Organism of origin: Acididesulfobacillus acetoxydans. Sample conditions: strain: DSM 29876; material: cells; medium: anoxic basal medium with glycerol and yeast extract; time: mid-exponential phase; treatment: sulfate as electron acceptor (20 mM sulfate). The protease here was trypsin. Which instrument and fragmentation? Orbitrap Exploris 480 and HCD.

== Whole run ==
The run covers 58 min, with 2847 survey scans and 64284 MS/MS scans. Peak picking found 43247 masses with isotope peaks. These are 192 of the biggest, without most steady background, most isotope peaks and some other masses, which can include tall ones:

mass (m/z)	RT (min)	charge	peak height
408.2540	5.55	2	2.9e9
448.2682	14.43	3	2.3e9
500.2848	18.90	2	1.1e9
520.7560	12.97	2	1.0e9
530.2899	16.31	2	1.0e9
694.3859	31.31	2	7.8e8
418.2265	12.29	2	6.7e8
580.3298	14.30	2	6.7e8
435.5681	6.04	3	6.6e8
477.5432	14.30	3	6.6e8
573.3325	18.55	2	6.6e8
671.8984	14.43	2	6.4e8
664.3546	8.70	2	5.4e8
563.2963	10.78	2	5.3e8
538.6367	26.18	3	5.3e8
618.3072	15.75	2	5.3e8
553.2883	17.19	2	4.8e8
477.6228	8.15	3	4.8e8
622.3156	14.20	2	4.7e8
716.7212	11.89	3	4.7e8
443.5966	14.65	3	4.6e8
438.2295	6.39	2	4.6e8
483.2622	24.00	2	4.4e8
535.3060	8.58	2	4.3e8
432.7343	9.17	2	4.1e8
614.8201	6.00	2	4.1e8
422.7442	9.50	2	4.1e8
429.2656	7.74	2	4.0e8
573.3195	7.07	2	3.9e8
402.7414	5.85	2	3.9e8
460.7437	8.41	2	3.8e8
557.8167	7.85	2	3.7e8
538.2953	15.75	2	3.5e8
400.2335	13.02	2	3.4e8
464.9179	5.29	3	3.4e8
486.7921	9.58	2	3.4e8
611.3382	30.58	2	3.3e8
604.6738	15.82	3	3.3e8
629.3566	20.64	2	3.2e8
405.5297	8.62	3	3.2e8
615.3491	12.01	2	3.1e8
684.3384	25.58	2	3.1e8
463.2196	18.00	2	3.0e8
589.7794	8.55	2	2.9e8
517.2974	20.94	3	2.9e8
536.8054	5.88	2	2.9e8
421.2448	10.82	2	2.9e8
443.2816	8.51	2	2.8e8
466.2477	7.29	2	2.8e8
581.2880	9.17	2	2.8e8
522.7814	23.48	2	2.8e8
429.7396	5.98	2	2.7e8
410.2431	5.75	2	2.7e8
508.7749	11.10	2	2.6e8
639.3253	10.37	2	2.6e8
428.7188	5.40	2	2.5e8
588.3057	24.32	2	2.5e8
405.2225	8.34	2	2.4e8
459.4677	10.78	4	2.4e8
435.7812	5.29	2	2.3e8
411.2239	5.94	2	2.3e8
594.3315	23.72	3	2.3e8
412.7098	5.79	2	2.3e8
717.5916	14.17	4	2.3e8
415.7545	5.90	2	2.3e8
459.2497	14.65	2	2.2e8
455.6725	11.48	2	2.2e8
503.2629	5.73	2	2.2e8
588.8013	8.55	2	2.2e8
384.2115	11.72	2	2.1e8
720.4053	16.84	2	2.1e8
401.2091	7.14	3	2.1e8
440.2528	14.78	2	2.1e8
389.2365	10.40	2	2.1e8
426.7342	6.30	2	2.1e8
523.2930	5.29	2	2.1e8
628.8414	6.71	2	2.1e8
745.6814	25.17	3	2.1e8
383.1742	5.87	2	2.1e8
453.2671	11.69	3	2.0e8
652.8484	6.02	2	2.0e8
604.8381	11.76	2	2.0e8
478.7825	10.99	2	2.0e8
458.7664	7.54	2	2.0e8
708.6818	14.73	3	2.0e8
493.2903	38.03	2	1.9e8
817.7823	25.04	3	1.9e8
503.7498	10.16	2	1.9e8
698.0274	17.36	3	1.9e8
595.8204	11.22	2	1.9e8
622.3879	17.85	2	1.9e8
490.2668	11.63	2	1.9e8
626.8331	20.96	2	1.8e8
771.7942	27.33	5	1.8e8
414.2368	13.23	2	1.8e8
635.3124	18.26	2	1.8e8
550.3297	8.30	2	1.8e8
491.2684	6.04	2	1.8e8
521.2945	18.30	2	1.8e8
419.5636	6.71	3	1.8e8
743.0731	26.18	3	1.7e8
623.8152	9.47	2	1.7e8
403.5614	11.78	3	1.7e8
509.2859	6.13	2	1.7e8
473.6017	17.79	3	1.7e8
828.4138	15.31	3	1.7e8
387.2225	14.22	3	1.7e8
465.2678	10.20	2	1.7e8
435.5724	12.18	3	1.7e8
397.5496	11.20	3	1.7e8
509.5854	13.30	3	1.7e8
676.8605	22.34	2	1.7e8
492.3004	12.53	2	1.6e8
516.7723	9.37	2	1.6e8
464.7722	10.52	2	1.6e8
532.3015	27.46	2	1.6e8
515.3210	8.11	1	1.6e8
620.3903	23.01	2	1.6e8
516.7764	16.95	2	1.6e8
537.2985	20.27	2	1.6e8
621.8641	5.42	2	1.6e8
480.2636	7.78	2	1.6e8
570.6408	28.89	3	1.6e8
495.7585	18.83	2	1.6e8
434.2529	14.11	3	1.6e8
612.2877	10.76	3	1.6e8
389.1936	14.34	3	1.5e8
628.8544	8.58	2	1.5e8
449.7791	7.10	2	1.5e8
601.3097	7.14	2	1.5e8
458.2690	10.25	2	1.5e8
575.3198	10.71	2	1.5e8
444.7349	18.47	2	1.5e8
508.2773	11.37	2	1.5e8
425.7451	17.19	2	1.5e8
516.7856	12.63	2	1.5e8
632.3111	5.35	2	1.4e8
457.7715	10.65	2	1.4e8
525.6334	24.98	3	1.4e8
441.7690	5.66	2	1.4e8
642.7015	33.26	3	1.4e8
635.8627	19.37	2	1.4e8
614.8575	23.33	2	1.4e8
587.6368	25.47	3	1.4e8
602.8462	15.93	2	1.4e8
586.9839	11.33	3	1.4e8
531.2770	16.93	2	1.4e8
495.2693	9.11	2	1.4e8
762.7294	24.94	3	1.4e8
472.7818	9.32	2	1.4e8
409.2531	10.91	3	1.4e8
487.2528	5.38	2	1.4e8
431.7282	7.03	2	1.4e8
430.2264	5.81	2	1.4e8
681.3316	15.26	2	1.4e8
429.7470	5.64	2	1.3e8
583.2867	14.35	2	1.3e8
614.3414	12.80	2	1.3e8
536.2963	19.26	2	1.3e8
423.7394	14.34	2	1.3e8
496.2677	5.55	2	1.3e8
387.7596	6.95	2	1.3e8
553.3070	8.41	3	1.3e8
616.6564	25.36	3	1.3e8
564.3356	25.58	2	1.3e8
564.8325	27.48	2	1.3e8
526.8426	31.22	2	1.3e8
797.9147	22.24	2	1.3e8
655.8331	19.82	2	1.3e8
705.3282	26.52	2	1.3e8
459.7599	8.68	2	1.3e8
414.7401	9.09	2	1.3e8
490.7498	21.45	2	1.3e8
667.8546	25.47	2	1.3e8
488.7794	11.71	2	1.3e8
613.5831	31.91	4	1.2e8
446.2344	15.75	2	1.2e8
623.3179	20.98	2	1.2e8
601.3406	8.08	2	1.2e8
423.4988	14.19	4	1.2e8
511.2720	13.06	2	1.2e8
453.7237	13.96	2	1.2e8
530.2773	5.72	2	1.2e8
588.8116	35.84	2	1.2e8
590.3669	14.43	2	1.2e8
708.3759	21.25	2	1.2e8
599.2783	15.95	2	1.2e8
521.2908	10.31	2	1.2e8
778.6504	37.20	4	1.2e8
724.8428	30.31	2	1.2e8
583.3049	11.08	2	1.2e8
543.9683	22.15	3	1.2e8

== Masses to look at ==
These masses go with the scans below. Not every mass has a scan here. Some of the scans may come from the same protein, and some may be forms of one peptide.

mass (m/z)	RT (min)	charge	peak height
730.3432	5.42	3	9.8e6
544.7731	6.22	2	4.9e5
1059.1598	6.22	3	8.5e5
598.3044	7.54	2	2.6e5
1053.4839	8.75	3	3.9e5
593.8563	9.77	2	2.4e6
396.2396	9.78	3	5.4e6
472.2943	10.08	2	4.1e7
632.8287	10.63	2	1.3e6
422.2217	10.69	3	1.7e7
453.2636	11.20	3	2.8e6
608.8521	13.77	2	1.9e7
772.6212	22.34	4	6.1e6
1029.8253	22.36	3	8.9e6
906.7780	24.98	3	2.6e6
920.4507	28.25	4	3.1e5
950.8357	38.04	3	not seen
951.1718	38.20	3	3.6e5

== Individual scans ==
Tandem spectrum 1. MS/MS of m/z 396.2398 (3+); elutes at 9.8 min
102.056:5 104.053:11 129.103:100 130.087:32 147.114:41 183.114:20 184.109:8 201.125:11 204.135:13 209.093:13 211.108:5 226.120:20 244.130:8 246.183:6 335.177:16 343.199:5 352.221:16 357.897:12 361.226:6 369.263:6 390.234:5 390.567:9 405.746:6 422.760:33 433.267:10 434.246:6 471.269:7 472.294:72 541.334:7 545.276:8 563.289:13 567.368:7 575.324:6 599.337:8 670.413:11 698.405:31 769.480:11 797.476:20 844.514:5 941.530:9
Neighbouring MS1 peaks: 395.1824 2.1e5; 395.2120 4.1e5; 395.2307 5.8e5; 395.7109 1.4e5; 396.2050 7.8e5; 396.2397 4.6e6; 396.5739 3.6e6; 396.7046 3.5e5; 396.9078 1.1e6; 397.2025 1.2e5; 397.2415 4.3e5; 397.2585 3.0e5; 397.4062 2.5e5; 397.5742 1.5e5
ID: DKVLRPTMVK 0.99
Protein: Protein GrpE (grpE, A0A8S0VVF0)
Peak annotations:
102.056 5 ?
104.053 11 imm(M)
129.103 100 y1-H2O
130.087 32 y1-NH3
147.114 41 y1
183.114 20 ?
184.109 8 ?
201.125 11 ?
204.135 13 ?
209.093 13 ?
211.108 5 ?
226.120 20 b2-H2O
244.130 8 b2
246.183 6 y2
335.177 16 ?
343.199 5 b3
352.221 16 ?
357.897 12 y9^3
361.226 6 ?
369.263 6 int(VLR)
390.234 5 precursor-H2O^3
390.567 9 precursor-NH3^3
405.746 6 b7^2
422.760 33 y7^2
433.267 10 ?
434.246 6 ?
471.269 7 b8^2
472.294 72 y8^2
541.334 7 ?
545.276 8 ?
563.289 13 ?
567.368 7 ?
575.324 6 y5
599.337 8 ?
670.413 11 ?
698.405 31 ?
769.480 11 ?
797.476 20 ?
844.514 5 y7
941.530 9 b8

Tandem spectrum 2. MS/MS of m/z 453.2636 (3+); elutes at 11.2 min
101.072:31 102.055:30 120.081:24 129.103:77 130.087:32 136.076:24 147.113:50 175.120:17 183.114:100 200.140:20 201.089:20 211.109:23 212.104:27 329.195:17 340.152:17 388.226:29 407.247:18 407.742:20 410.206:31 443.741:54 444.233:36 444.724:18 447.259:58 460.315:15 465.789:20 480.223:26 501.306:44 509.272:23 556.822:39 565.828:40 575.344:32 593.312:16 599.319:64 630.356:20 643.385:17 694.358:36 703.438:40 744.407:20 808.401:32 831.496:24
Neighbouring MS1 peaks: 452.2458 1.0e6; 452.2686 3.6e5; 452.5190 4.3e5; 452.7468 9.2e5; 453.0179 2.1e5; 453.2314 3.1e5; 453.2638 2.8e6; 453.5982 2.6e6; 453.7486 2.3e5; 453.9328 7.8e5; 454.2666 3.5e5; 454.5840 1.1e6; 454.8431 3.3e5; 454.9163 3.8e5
ID: QVEAVQKDVTIK 0.99
Protein: Glutaredoxin-related protein (DEACI_1336, A0A8S0W7Q1)
Peak annotations:
101.072 31 a1
102.055 30 imm(E)
120.081 24 ?
129.103 77 y1-H2O
130.087 32 y1-NH3
136.076 24 ?
147.113 50 y1
175.120 17 ?
183.114 100 ?
200.140 20 a2
201.089 20 int(EA)
211.109 23 b2-NH3
212.104 27 ?
329.195 17 ?
340.152 17 b3-NH3
388.226 29 ?
407.247 18 y7-H2O^2
407.742 20 y7-NH3^2
410.206 31 b4-H2O
443.741 54 ?
444.233 36 ?
444.724 18 ?
447.259 58 precursor-H2O^3
460.315 15 y4
465.789 20 y8^2
480.223 26 ?
501.306 44 y9^2
509.272 23 b5-H2O
556.822 39 y10-H2O^2
565.828 40 y10^2
575.344 32 y5
593.312 16 ?
599.319 64 ?
630.356 20 ?
643.385 17 ?
694.358 36 ?
703.438 40 y6
744.407 20 ?
808.401 32 ?
831.496 24 y7

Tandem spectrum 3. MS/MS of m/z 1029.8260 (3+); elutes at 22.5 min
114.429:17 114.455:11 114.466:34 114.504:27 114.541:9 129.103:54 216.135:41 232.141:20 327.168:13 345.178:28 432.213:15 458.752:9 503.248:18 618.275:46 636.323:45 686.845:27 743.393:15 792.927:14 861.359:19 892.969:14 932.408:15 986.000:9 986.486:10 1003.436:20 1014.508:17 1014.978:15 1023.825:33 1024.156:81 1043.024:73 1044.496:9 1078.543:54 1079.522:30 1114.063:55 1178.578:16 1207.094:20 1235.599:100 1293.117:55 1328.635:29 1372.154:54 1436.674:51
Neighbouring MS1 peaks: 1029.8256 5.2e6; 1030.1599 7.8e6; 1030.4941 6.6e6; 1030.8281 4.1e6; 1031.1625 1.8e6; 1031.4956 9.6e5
ID: SKESADGGEAAGGGEAEVLTPEEQLSRAEGR 0.99
Protein: Protein GrpE (grpE, A0A8S0VVF0)
Peak annotations:
114.429 17 ?
114.455 11 ?
114.466 34 ?
114.504 27 ?
114.541 9 ?
129.103 54 ?
216.135 41 b2
232.141 20 y2
327.168 13 b3-H2O
345.178 28 b3
432.213 15 b4
458.752 9 y8^2
503.248 18 b5
618.275 46 b6
636.323 45 y11^2
686.845 27 y12^2
743.393 15 y13^2
792.927 14 y14^2
861.359 19 b9
892.969 14 y16^2
932.408 15 b10
986.000 9 y18^2
986.486 10 ?
1003.436 20 b11
1014.508 17 y19^2
1014.978 15 ?
1023.825 33 precursor-H2O^3
1024.156 81 precursor-NH3^3
1043.024 73 y20^2
1044.496 9 ?
1078.543 54 y21^2
1079.522 30 ?
1114.063 55 y22^2
1178.578 16 y23^2
1207.094 20 y24^2
1235.599 100 y25^2
1293.117 55 y26^2
1328.635 29 b27^2
1372.154 54 y28^2
1436.674 51 y29^2

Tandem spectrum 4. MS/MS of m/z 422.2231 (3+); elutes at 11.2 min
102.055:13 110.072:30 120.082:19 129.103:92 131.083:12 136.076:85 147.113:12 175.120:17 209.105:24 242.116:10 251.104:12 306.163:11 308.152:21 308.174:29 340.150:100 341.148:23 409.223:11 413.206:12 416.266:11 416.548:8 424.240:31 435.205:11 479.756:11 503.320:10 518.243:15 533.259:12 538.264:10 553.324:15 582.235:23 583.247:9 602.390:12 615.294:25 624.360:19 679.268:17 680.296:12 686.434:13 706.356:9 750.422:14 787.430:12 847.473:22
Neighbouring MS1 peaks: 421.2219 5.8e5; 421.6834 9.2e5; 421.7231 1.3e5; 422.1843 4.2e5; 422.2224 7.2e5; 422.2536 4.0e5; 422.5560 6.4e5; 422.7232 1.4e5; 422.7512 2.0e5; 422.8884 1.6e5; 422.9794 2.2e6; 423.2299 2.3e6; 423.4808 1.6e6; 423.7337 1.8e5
ID: AKDYYAHLQR 0.99
Protein: Protein GrpE (grpE, A0A8S0VVF0)
Peak annotations:
102.055 13 ?
110.072 30 imm(H)
120.082 19 ?
129.103 92 ?
131.083 12 ?
136.076 85 imm(Y)
147.113 12 ?
175.120 17 y1
209.105 24 ?
242.116 10 ?
251.104 12 ?
306.163 11 ?
308.152 21 ?
308.174 29 ?
340.150 100 ?
341.148 23 ?
409.223 11 ?
413.206 12 ?
416.266 11 y3
416.548 8 precursor-NH3^3
424.240 31 ?
435.205 11 ?
479.756 11 ?
503.320 10 ?
518.243 15 ?
533.259 12 y8^2
538.264 10 ?
553.324 15 y4
582.235 23 ?
583.247 9 ?
602.390 12 ?
615.294 25 ?
624.360 19 y5
679.268 17 ?
680.296 12 ?
686.434 13 ?
706.356 9 ?
750.422 14 ?
787.430 12 y6
847.473 22 ?

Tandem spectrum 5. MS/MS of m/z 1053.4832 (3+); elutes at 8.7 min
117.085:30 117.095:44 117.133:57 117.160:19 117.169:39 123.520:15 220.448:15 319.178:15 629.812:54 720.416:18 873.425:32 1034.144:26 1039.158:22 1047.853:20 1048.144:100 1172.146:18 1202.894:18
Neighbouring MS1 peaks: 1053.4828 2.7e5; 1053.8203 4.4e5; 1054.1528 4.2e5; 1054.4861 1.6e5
ID: (-17.03)-QTAEESGESGRVKEENGEPRQAGAETEGSR 0.60
Protein: Protein GrpE (grpE, A0A8S0VVF0), if the peptide is right
Peak annotations:
117.085 30 ?
117.095 44 ?
117.133 57 ?
117.160 19 ?
117.169 39 ?
123.520 15 ?
220.448 15 ?
319.178 15 y3
629.812 54 y12^2
720.416 18 ?
873.425 32 ?
1034.144 26 ?
1039.158 22 ?
1047.853 20 ?
1048.144 100 ?
1172.146 18 ?
1202.894 18 ?

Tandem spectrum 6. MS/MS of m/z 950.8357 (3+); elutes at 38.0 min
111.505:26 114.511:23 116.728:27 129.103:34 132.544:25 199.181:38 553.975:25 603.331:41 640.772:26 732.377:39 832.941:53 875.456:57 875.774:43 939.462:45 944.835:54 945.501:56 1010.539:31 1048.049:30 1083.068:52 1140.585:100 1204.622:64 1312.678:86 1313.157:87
ID: LLSEKDATAIRGFFDQNLVEPVTMR 0.90
Protein: Glutaredoxin-related protein (DEACI_1336, A0A8S0W7Q1)
Peak annotations:
111.505 26 ?
114.511 23 ?
116.728 27 ?
129.103 34 ?
132.544 25 ?
199.181 38 a2
553.975 25 ?
603.331 41 y5
640.772 26 ?
732.377 39 y6
832.941 53 b15^2
875.456 57 ?
875.774 43 ?
939.462 45 ?
944.835 54 precursor-H2O^3
945.501 56 ?
1010.539 31 b18^2
1048.049 30 ?
1083.068 52 y19^2
1140.585 100 y20^2
1204.622 64 y21^2
1312.678 86 y23^2
1313.157 87 ?

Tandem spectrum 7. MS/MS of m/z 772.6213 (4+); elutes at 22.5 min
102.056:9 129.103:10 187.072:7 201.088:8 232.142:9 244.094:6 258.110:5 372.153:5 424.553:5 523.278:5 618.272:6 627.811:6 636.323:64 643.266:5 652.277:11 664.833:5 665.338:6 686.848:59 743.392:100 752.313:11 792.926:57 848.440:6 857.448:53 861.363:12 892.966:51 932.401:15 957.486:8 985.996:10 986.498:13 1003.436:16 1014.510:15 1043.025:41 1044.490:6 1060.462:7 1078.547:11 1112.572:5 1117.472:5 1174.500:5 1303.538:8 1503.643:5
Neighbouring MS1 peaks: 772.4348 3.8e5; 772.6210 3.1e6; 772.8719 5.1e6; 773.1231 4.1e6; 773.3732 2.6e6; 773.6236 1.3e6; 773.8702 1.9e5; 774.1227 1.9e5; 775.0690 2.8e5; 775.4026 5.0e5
Same neutral mass as scan 3, at another charge and at about the same time. The peaks in common include that scan's y12^2, y13^2, y14^2, y16^2, y18^2, y19^2, y20^2 and y21^2.
ID: SKESADGGEAAGGGEAEVLTPEEQLSRAEGR 0.98
Protein: Protein GrpE (grpE, A0A8S0VVF0)
Peak annotations:
102.056 9 imm(E)
129.103 10 ?
187.072 7 int(AD)
201.088 8 int(EA)
232.142 9 y2
244.094 6 int(ADG)
258.110 5 int(EQ)
372.153 5 ?
424.553 5 y11^3
523.278 5 y9^2
618.272 6 b6
627.811 6 y11-NH3^2
636.323 64 y11^2
643.266 5 b15-H2O^2
652.277 11 b15^2
664.833 5 ?
665.338 6 ?
686.848 59 y12^2
743.392 100 y13^2
752.313 11 b17^2
792.926 57 y14^2
848.440 6 y15-H2O^2
857.448 53 y15^2
861.363 12 b9
892.966 51 y16^2
932.401 15 b10
957.486 8 y17^2
985.996 10 y18^2
986.498 13 y18^2 iso1
1003.436 16 b11
1014.510 15 y19^2
1043.025 41 y20^2
1044.490 6 ?
1060.462 7 b12
1078.547 11 y21^2
1112.572 5 ?
1117.472 5 b13
1174.500 5 b14
1303.538 8 b15
1503.643 5 b17

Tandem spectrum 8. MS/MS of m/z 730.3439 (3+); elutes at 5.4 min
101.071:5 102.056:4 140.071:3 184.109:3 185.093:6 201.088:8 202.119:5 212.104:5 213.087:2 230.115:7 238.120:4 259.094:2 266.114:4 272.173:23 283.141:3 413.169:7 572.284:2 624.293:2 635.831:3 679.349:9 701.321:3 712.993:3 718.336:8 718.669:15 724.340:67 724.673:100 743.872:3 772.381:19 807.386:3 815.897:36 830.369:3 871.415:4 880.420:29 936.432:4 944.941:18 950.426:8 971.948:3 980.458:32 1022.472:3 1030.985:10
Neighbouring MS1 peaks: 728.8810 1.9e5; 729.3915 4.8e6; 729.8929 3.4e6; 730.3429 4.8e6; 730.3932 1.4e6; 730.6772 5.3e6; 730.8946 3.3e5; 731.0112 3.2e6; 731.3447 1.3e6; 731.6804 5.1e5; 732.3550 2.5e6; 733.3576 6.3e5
ID: QTAEESGESGRVKEENGEPR 0.99
Protein: Protein GrpE (grpE, A0A8S0VVF0)
Peak annotations:
101.071 5 a1
102.056 4 imm(E)
140.071 3 ?
184.109 3 ?
185.093 6 ?
201.088 8 int(AE)
202.119 5 a2
212.104 5 b2-H2O
213.087 2 b2-NH3
230.115 7 b2
238.120 4 ?
259.094 2 int(EE)
266.114 4 ?
272.173 23 y2
283.141 3 b3-H2O
413.169 7 b4-NH3
572.284 2 y5
624.293 2 ?
635.831 3 y11^2
679.349 9 y12^2
701.321 3 y6
712.993 3 ?
718.336 8 ?
718.669 15 ?
724.340 67 precursor-H2O^3
724.673 100 precursor-NH3^3
743.872 3 y13^2
772.381 19 y14^2
807.386 3 y15-NH3^2
815.897 36 y15^2
830.369 3 y7
871.415 4 y16-H2O^2
880.420 29 y16^2
936.432 4 y17-NH3^2
944.941 18 y17^2
950.426 8 b18-H2O^2
971.948 3 y18-NH3^2
980.458 32 y18^2
1022.472 3 y19-NH3^2
1030.985 10 y19^2

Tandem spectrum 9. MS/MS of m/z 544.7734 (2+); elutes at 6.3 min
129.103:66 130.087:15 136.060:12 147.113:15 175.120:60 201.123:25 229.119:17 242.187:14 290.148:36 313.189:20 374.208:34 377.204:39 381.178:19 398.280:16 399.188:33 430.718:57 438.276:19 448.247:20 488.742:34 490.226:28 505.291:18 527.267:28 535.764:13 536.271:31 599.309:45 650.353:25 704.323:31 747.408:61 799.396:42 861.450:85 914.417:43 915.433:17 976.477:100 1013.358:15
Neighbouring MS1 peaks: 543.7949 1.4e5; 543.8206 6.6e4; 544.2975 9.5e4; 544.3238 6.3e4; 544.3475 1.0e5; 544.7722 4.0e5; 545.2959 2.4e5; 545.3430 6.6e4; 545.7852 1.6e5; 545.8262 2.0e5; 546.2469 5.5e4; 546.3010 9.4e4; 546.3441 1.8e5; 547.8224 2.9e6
ID: LDRVDAEDR 0.99
Protein: Protein GrpE (grpE, A0A8S0VVF0)
Peak annotations:
129.103 66 ?
130.087 15 ?
136.060 12 ?
147.113 15 ?
175.120 60 y1
201.123 25 a2
229.119 17 b2
242.187 14 ?
290.148 36 y2
313.189 20 ?
374.208 34 ?
377.204 39 ?
381.178 19 ?
398.280 16 ?
399.188 33 ?
430.718 57 y7^2
438.276 19 ?
448.247 20 ?
488.742 34 ?
490.226 28 y4
505.291 18 ?
527.267 28 ?
535.764 13 precursor-H2O^2
536.271 31 ?
599.309 45 b5
650.353 25 ?
704.323 31 y6
747.408 61 ?
799.396 42 b7
861.450 85 ?
914.417 43 b8
915.433 17 ?
976.477 100 ?
1013.358 15 ?
Likely also present: IDGGPPDYKK [z=2] - y1 147.113, y5 650.353, y6 747.408, y8 861.450, y9 976.477

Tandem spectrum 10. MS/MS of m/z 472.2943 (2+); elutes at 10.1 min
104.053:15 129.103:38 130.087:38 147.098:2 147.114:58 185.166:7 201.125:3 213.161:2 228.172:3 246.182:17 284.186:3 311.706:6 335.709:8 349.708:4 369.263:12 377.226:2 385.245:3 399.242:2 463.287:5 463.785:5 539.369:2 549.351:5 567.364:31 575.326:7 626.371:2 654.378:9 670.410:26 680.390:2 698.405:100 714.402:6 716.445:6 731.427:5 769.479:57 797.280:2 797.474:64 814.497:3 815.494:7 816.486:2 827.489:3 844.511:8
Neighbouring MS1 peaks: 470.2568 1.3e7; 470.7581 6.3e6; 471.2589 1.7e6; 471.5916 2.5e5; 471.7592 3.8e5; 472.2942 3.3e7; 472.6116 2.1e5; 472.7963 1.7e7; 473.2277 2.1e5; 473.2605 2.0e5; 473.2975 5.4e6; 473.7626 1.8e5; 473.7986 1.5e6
Against scan 1, the neutral mass is about 243.12 Da lighter. Recurring here: that scan's y1, y2, y5 and y7. Moved by the same mass, divided by the ion's charge: that scan's b7^2 to 284.186 (b5^2 here), b8 to 698.405 (b6 here), b8^2 to 349.708 (b6^2 here).
ID: VLRPTMVK 0.99
Protein: Protein GrpE (grpE, A0A8S0VVF0)
Peak annotations:
104.053 15 imm(M)
129.103 38 y1-H2O
130.087 38 y1-NH3
147.098 2 ?
147.114 58 y1
185.166 7 a2
201.125 3 ?
213.161 2 b2
228.172 3 y2-H2O
246.182 17 y2
284.186 3 b5^2
311.706 6 ?
335.709 8 ?
349.708 4 b6^2
369.263 12 b3
377.226 2 y3
385.245 3 ?
399.242 2 b7^2
463.287 5 precursor-H2O^2
463.785 5 precursor-NH3^2
539.369 2 a5
549.351 5 b5-H2O
567.364 31 b5
575.326 7 y5
626.371 2 ?
654.378 9 ?
670.410 26 a6
680.390 2 b6-H2O
698.405 100 b6
714.402 6 y6-NH3
716.445 6 ?
731.427 5 y6
769.479 57 a7
797.280 2 ?
797.474 64 b7
814.497 3 ?
815.494 7 ?
816.486 2 ?
827.489 3 y7-NH3
844.511 8 y7

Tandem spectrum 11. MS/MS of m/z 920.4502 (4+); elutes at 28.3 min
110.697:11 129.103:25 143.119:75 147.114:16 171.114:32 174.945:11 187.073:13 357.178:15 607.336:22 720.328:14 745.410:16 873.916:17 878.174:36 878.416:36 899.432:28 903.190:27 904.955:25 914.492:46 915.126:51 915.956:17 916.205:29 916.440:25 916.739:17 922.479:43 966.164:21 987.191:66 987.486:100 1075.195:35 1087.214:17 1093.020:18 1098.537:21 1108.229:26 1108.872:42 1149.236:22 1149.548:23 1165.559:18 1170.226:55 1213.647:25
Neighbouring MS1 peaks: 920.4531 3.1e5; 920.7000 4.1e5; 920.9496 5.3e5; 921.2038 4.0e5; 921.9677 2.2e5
ID: AVGETFDPKLHEAVM(+15.99)QIDSEDHPGNTVVEELQK 0.60
Protein: Protein GrpE (grpE, A0A8S0VVF0), if the peptide is right
Peak annotations:
110.697 11 ?
129.103 25 y1-H2O
143.119 75 a2
147.114 16 y1
171.114 32 b2
174.945 11 ?
187.073 13 ?
357.178 15 b4
607.336 22 y11^2
720.328 14 b7
745.410 16 y6
873.916 17 ?
878.174 36 ?
878.416 36 ?
899.432 28 ?
903.190 27 ?
904.955 25 ?
914.492 46 ?
915.126 51 ?
915.956 17 precursor-H2O^4
916.205 29 precursor-NH3^4
916.440 25 ?
916.739 17 ?
922.479 43 ?
966.164 21 ?
987.191 66 ?
987.486 100 ?
1075.195 35 ?
1087.214 17 ?
1093.020 18 y19^2
1098.537 21 b20-H2O^2
1108.229 26 y29^3
1108.872 42 ?
1149.236 22 ?
1149.548 23 ?
1165.559 18 ?
1170.226 55 y31^3
1213.647 25 y11

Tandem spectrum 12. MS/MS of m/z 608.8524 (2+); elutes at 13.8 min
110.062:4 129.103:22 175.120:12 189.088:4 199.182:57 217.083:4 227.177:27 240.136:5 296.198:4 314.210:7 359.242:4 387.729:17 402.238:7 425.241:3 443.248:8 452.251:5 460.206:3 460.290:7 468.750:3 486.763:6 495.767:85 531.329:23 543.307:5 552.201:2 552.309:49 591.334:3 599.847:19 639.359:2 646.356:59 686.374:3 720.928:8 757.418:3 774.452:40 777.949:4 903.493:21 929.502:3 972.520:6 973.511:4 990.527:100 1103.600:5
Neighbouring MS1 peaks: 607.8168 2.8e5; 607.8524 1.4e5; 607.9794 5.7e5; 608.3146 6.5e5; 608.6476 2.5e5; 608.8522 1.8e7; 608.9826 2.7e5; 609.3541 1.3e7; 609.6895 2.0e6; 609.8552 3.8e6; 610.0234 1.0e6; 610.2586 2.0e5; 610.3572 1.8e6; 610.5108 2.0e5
ID: LLSEKDATAIR 0.99
Protein: Glutaredoxin-related protein (DEACI_1336, A0A8S0W7Q1)
Peak annotations:
110.062 4 ?
129.103 22 ?
175.120 12 y1
189.088 4 int(SE-CO)
199.182 57 a2
217.083 4 int(SE)
227.177 27 b2
240.136 5 ?
296.198 4 b3-H2O
314.210 7 b3
359.242 4 y3
387.729 17 y7^2
402.238 7 ?
425.241 3 b4-H2O
443.248 8 b4
452.251 5 y8^2
460.206 3 int(SEKD)
460.290 7 y4
468.750 3 ?
486.763 6 y9-H2O^2
495.767 85 y9^2
531.329 23 y5
543.307 5 y10-H2O^2
552.201 2 ?
552.309 49 y10^2
591.334 3 ?
599.847 19 precursor-H2O^2
639.359 2 ?
646.356 59 y6
686.374 3 b6
720.928 8 ?
757.418 3 b7
774.452 40 y7
777.949 4 ?
903.493 21 y8
929.502 3 b9
972.520 6 y9-H2O
973.511 4 ?
990.527 100 y9
1103.600 5 ?

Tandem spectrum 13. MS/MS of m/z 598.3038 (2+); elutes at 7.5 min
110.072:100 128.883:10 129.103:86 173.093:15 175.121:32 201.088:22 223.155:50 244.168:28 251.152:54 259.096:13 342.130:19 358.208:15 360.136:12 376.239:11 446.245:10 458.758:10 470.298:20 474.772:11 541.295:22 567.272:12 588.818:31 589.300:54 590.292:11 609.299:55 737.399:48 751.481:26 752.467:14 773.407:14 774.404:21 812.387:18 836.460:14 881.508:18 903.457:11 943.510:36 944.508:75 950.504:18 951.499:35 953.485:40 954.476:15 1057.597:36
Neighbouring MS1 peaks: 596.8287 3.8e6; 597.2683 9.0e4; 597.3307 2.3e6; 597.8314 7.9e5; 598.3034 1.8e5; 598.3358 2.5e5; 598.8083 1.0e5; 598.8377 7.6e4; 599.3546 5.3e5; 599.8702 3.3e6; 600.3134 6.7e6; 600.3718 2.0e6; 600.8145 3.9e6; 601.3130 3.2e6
ID: EETVKYAAER 0.99
Protein: Protein GrpE (grpE, A0A8S0VVF0)
Peak annotations:
110.072 100 ?
128.883 10 ?
129.103 86 ?
173.093 15 ?
175.121 32 y1
201.088 22 ?
223.155 50 ?
244.168 28 ?
251.152 54 ?
259.096 13 b2
342.130 19 b3-H2O
358.208 15 ?
360.136 12 b3
376.239 11 ?
446.245 10 ?
458.758 10 ?
470.298 20 ?
474.772 11 ?
541.295 22 ?
567.272 12 ?
588.818 31 ?
589.300 54 precursor-H2O^2
590.292 11 ?
609.299 55 y5
737.399 48 y6
751.481 26 ?
752.467 14 ?
773.407 14 ?
774.404 21 ?
812.387 18 ?
836.460 14 y7
881.508 18 ?
903.457 11 ?
943.510 36 ?
944.508 75 ?
950.504 18 ?
951.499 35 ?
953.485 40 ?
954.476 15 ?
1057.597 36 ?

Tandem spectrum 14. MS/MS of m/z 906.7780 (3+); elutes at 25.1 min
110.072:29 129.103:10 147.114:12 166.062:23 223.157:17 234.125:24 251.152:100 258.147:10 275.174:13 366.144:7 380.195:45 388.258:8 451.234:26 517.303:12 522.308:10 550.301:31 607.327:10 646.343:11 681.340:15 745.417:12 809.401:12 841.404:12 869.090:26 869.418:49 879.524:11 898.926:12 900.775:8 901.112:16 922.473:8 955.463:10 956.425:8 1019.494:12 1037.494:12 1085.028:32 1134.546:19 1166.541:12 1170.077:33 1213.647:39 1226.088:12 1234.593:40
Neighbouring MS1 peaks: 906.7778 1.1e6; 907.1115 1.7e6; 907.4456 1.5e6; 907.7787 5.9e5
ID: LHEAVMQIDSEDHPGNTVVEELQK 0.99
Protein: Protein GrpE (grpE, A0A8S0VVF0)
Peak annotations:
110.072 29 imm(H)
129.103 10 y1-H2O
147.114 12 y1
166.062 23 ?
223.157 17 a2
234.125 24 ?
251.152 100 b2
258.147 10 y2-NH3
275.174 13 y2
366.144 7 ?
380.195 45 b3
388.258 8 y3
451.234 26 b4
517.303 12 y4
522.308 10 a5
550.301 31 b5
607.327 10 y11^2
646.343 11 y5
681.340 15 b6
745.417 12 y6
809.401 12 b7
841.404 12 y15^2
869.090 26 ?
869.418 49 ?
879.524 11 ?
898.926 12 y16^2
900.775 8 precursor-H2O^3
901.112 16 precursor-NH3^3
922.473 8 b8
955.463 10 y17^2
956.425 8 ?
1019.494 12 y18^2
1037.494 12 b9
1085.028 32 y19^2
1134.546 19 y20^2
1166.541 12 ?
1170.077 33 y21^2
1213.647 39 y11
1226.088 12 y22-NH3^2
1234.593 40 y22^2

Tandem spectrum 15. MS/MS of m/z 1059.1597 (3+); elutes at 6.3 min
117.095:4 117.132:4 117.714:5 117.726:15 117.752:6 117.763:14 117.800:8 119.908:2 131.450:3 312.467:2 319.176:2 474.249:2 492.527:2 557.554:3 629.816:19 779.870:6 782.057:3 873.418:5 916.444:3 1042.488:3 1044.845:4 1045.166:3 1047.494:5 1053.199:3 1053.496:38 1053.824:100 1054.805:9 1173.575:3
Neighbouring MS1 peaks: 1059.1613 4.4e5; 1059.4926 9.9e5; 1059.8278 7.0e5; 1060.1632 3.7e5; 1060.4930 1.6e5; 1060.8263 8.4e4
ID: QTAEESGESGRVKEENGEPRQAGAETEGSR 0.60
Protein: Protein GrpE (grpE, A0A8S0VVF0), if the peptide is right
Peak annotations:
117.095 4 ?
117.132 4 ?
117.714 5 ?
117.726 15 ?
117.752 6 ?
117.763 14 ?
117.800 8 ?
119.908 2 ?
131.450 3 ?
312.467 2 ?
319.176 2 y3
474.249 2 ?
492.527 2 ?
557.554 3 ?
629.816 19 y12^2
779.870 6 y15^2
782.057 3 ?
873.418 5 ?
916.444 3 ?
1042.488 3 ?
1044.845 4 ?
1045.166 3 ?
1047.494 5 ?
1053.199 3 ?
1053.496 38 precursor-NH3^3
1053.824 100 precursor-NH3^3 iso1
1054.805 9 ?
1173.575 3 ?

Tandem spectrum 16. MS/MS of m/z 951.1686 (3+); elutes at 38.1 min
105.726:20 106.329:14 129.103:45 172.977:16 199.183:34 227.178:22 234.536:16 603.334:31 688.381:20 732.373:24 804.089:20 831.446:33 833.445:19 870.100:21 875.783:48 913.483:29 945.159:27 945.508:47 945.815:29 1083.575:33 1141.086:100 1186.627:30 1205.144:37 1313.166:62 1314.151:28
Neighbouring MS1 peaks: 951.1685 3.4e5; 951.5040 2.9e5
ID: no reliable match

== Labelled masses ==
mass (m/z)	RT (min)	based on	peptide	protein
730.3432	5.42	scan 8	QTAEESGESGRVKEENGEPR	grpE
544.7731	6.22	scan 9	LDRVDAEDR	grpE
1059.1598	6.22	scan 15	QTAEESGESGRVKEENGEPRQAGAETEGSR (uncertain)	grpE, if the peptide is right
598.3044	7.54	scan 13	EETVKYAAER	grpE
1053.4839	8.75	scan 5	(-17.03)-QTAEESGESGRVKEENGEPRQAGAETEGSR (uncertain)	grpE, if the peptide is right
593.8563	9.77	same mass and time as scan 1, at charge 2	DKVLRPTMVK	grpE
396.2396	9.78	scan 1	DKVLRPTMVK	grpE
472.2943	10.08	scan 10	VLRPTMVK	grpE
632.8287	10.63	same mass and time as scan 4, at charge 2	AKDYYAHLQR	grpE
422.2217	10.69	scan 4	AKDYYAHLQR	grpE
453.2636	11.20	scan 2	QVEAVQKDVTIK	Glutaredoxin-related protein (A0A8S0W7Q1)
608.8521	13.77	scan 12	LLSEKDATAIR	Glutaredoxin-related protein (A0A8S0W7Q1)
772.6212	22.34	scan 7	SKESADGGEAAGGGEAEVLTPEEQLSRAEGR	grpE
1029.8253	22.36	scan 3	SKESADGGEAAGGGEAEVLTPEEQLSRAEGR	grpE
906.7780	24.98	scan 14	LHEAVMQIDSEDHPGNTVVEELQK	grpE
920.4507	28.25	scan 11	AVGETFDPKLHEAVM(+15.99)QIDSEDHPGNTVVEELQK (uncertain)	grpE, if the peptide is right
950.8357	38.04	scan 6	LLSEKDATAIRGFFDQNLVEPVTMR	Glutaredoxin-related protein (A0A8S0W7Q1)
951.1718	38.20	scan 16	unassigned	-

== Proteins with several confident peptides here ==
- Scans 1, 3, 4, 7, 8, 9, 10, 13 and 14: 8 peptides of Protein GrpE (grpE, A0A8S0VVF0). These scans cover residues 20-28, 61-80, 91-131, 148-157, 219-242 and 248-257 of its 260 residues. Scans 5, 11 and 15 may belong here too.
- Scans 2, 6 and 12: 3 peptides of Glutaredoxin-related protein (DEACI_1336, A0A8S0W7Q1). These scans cover residues 4-28 and 132-143 of its 149 residues.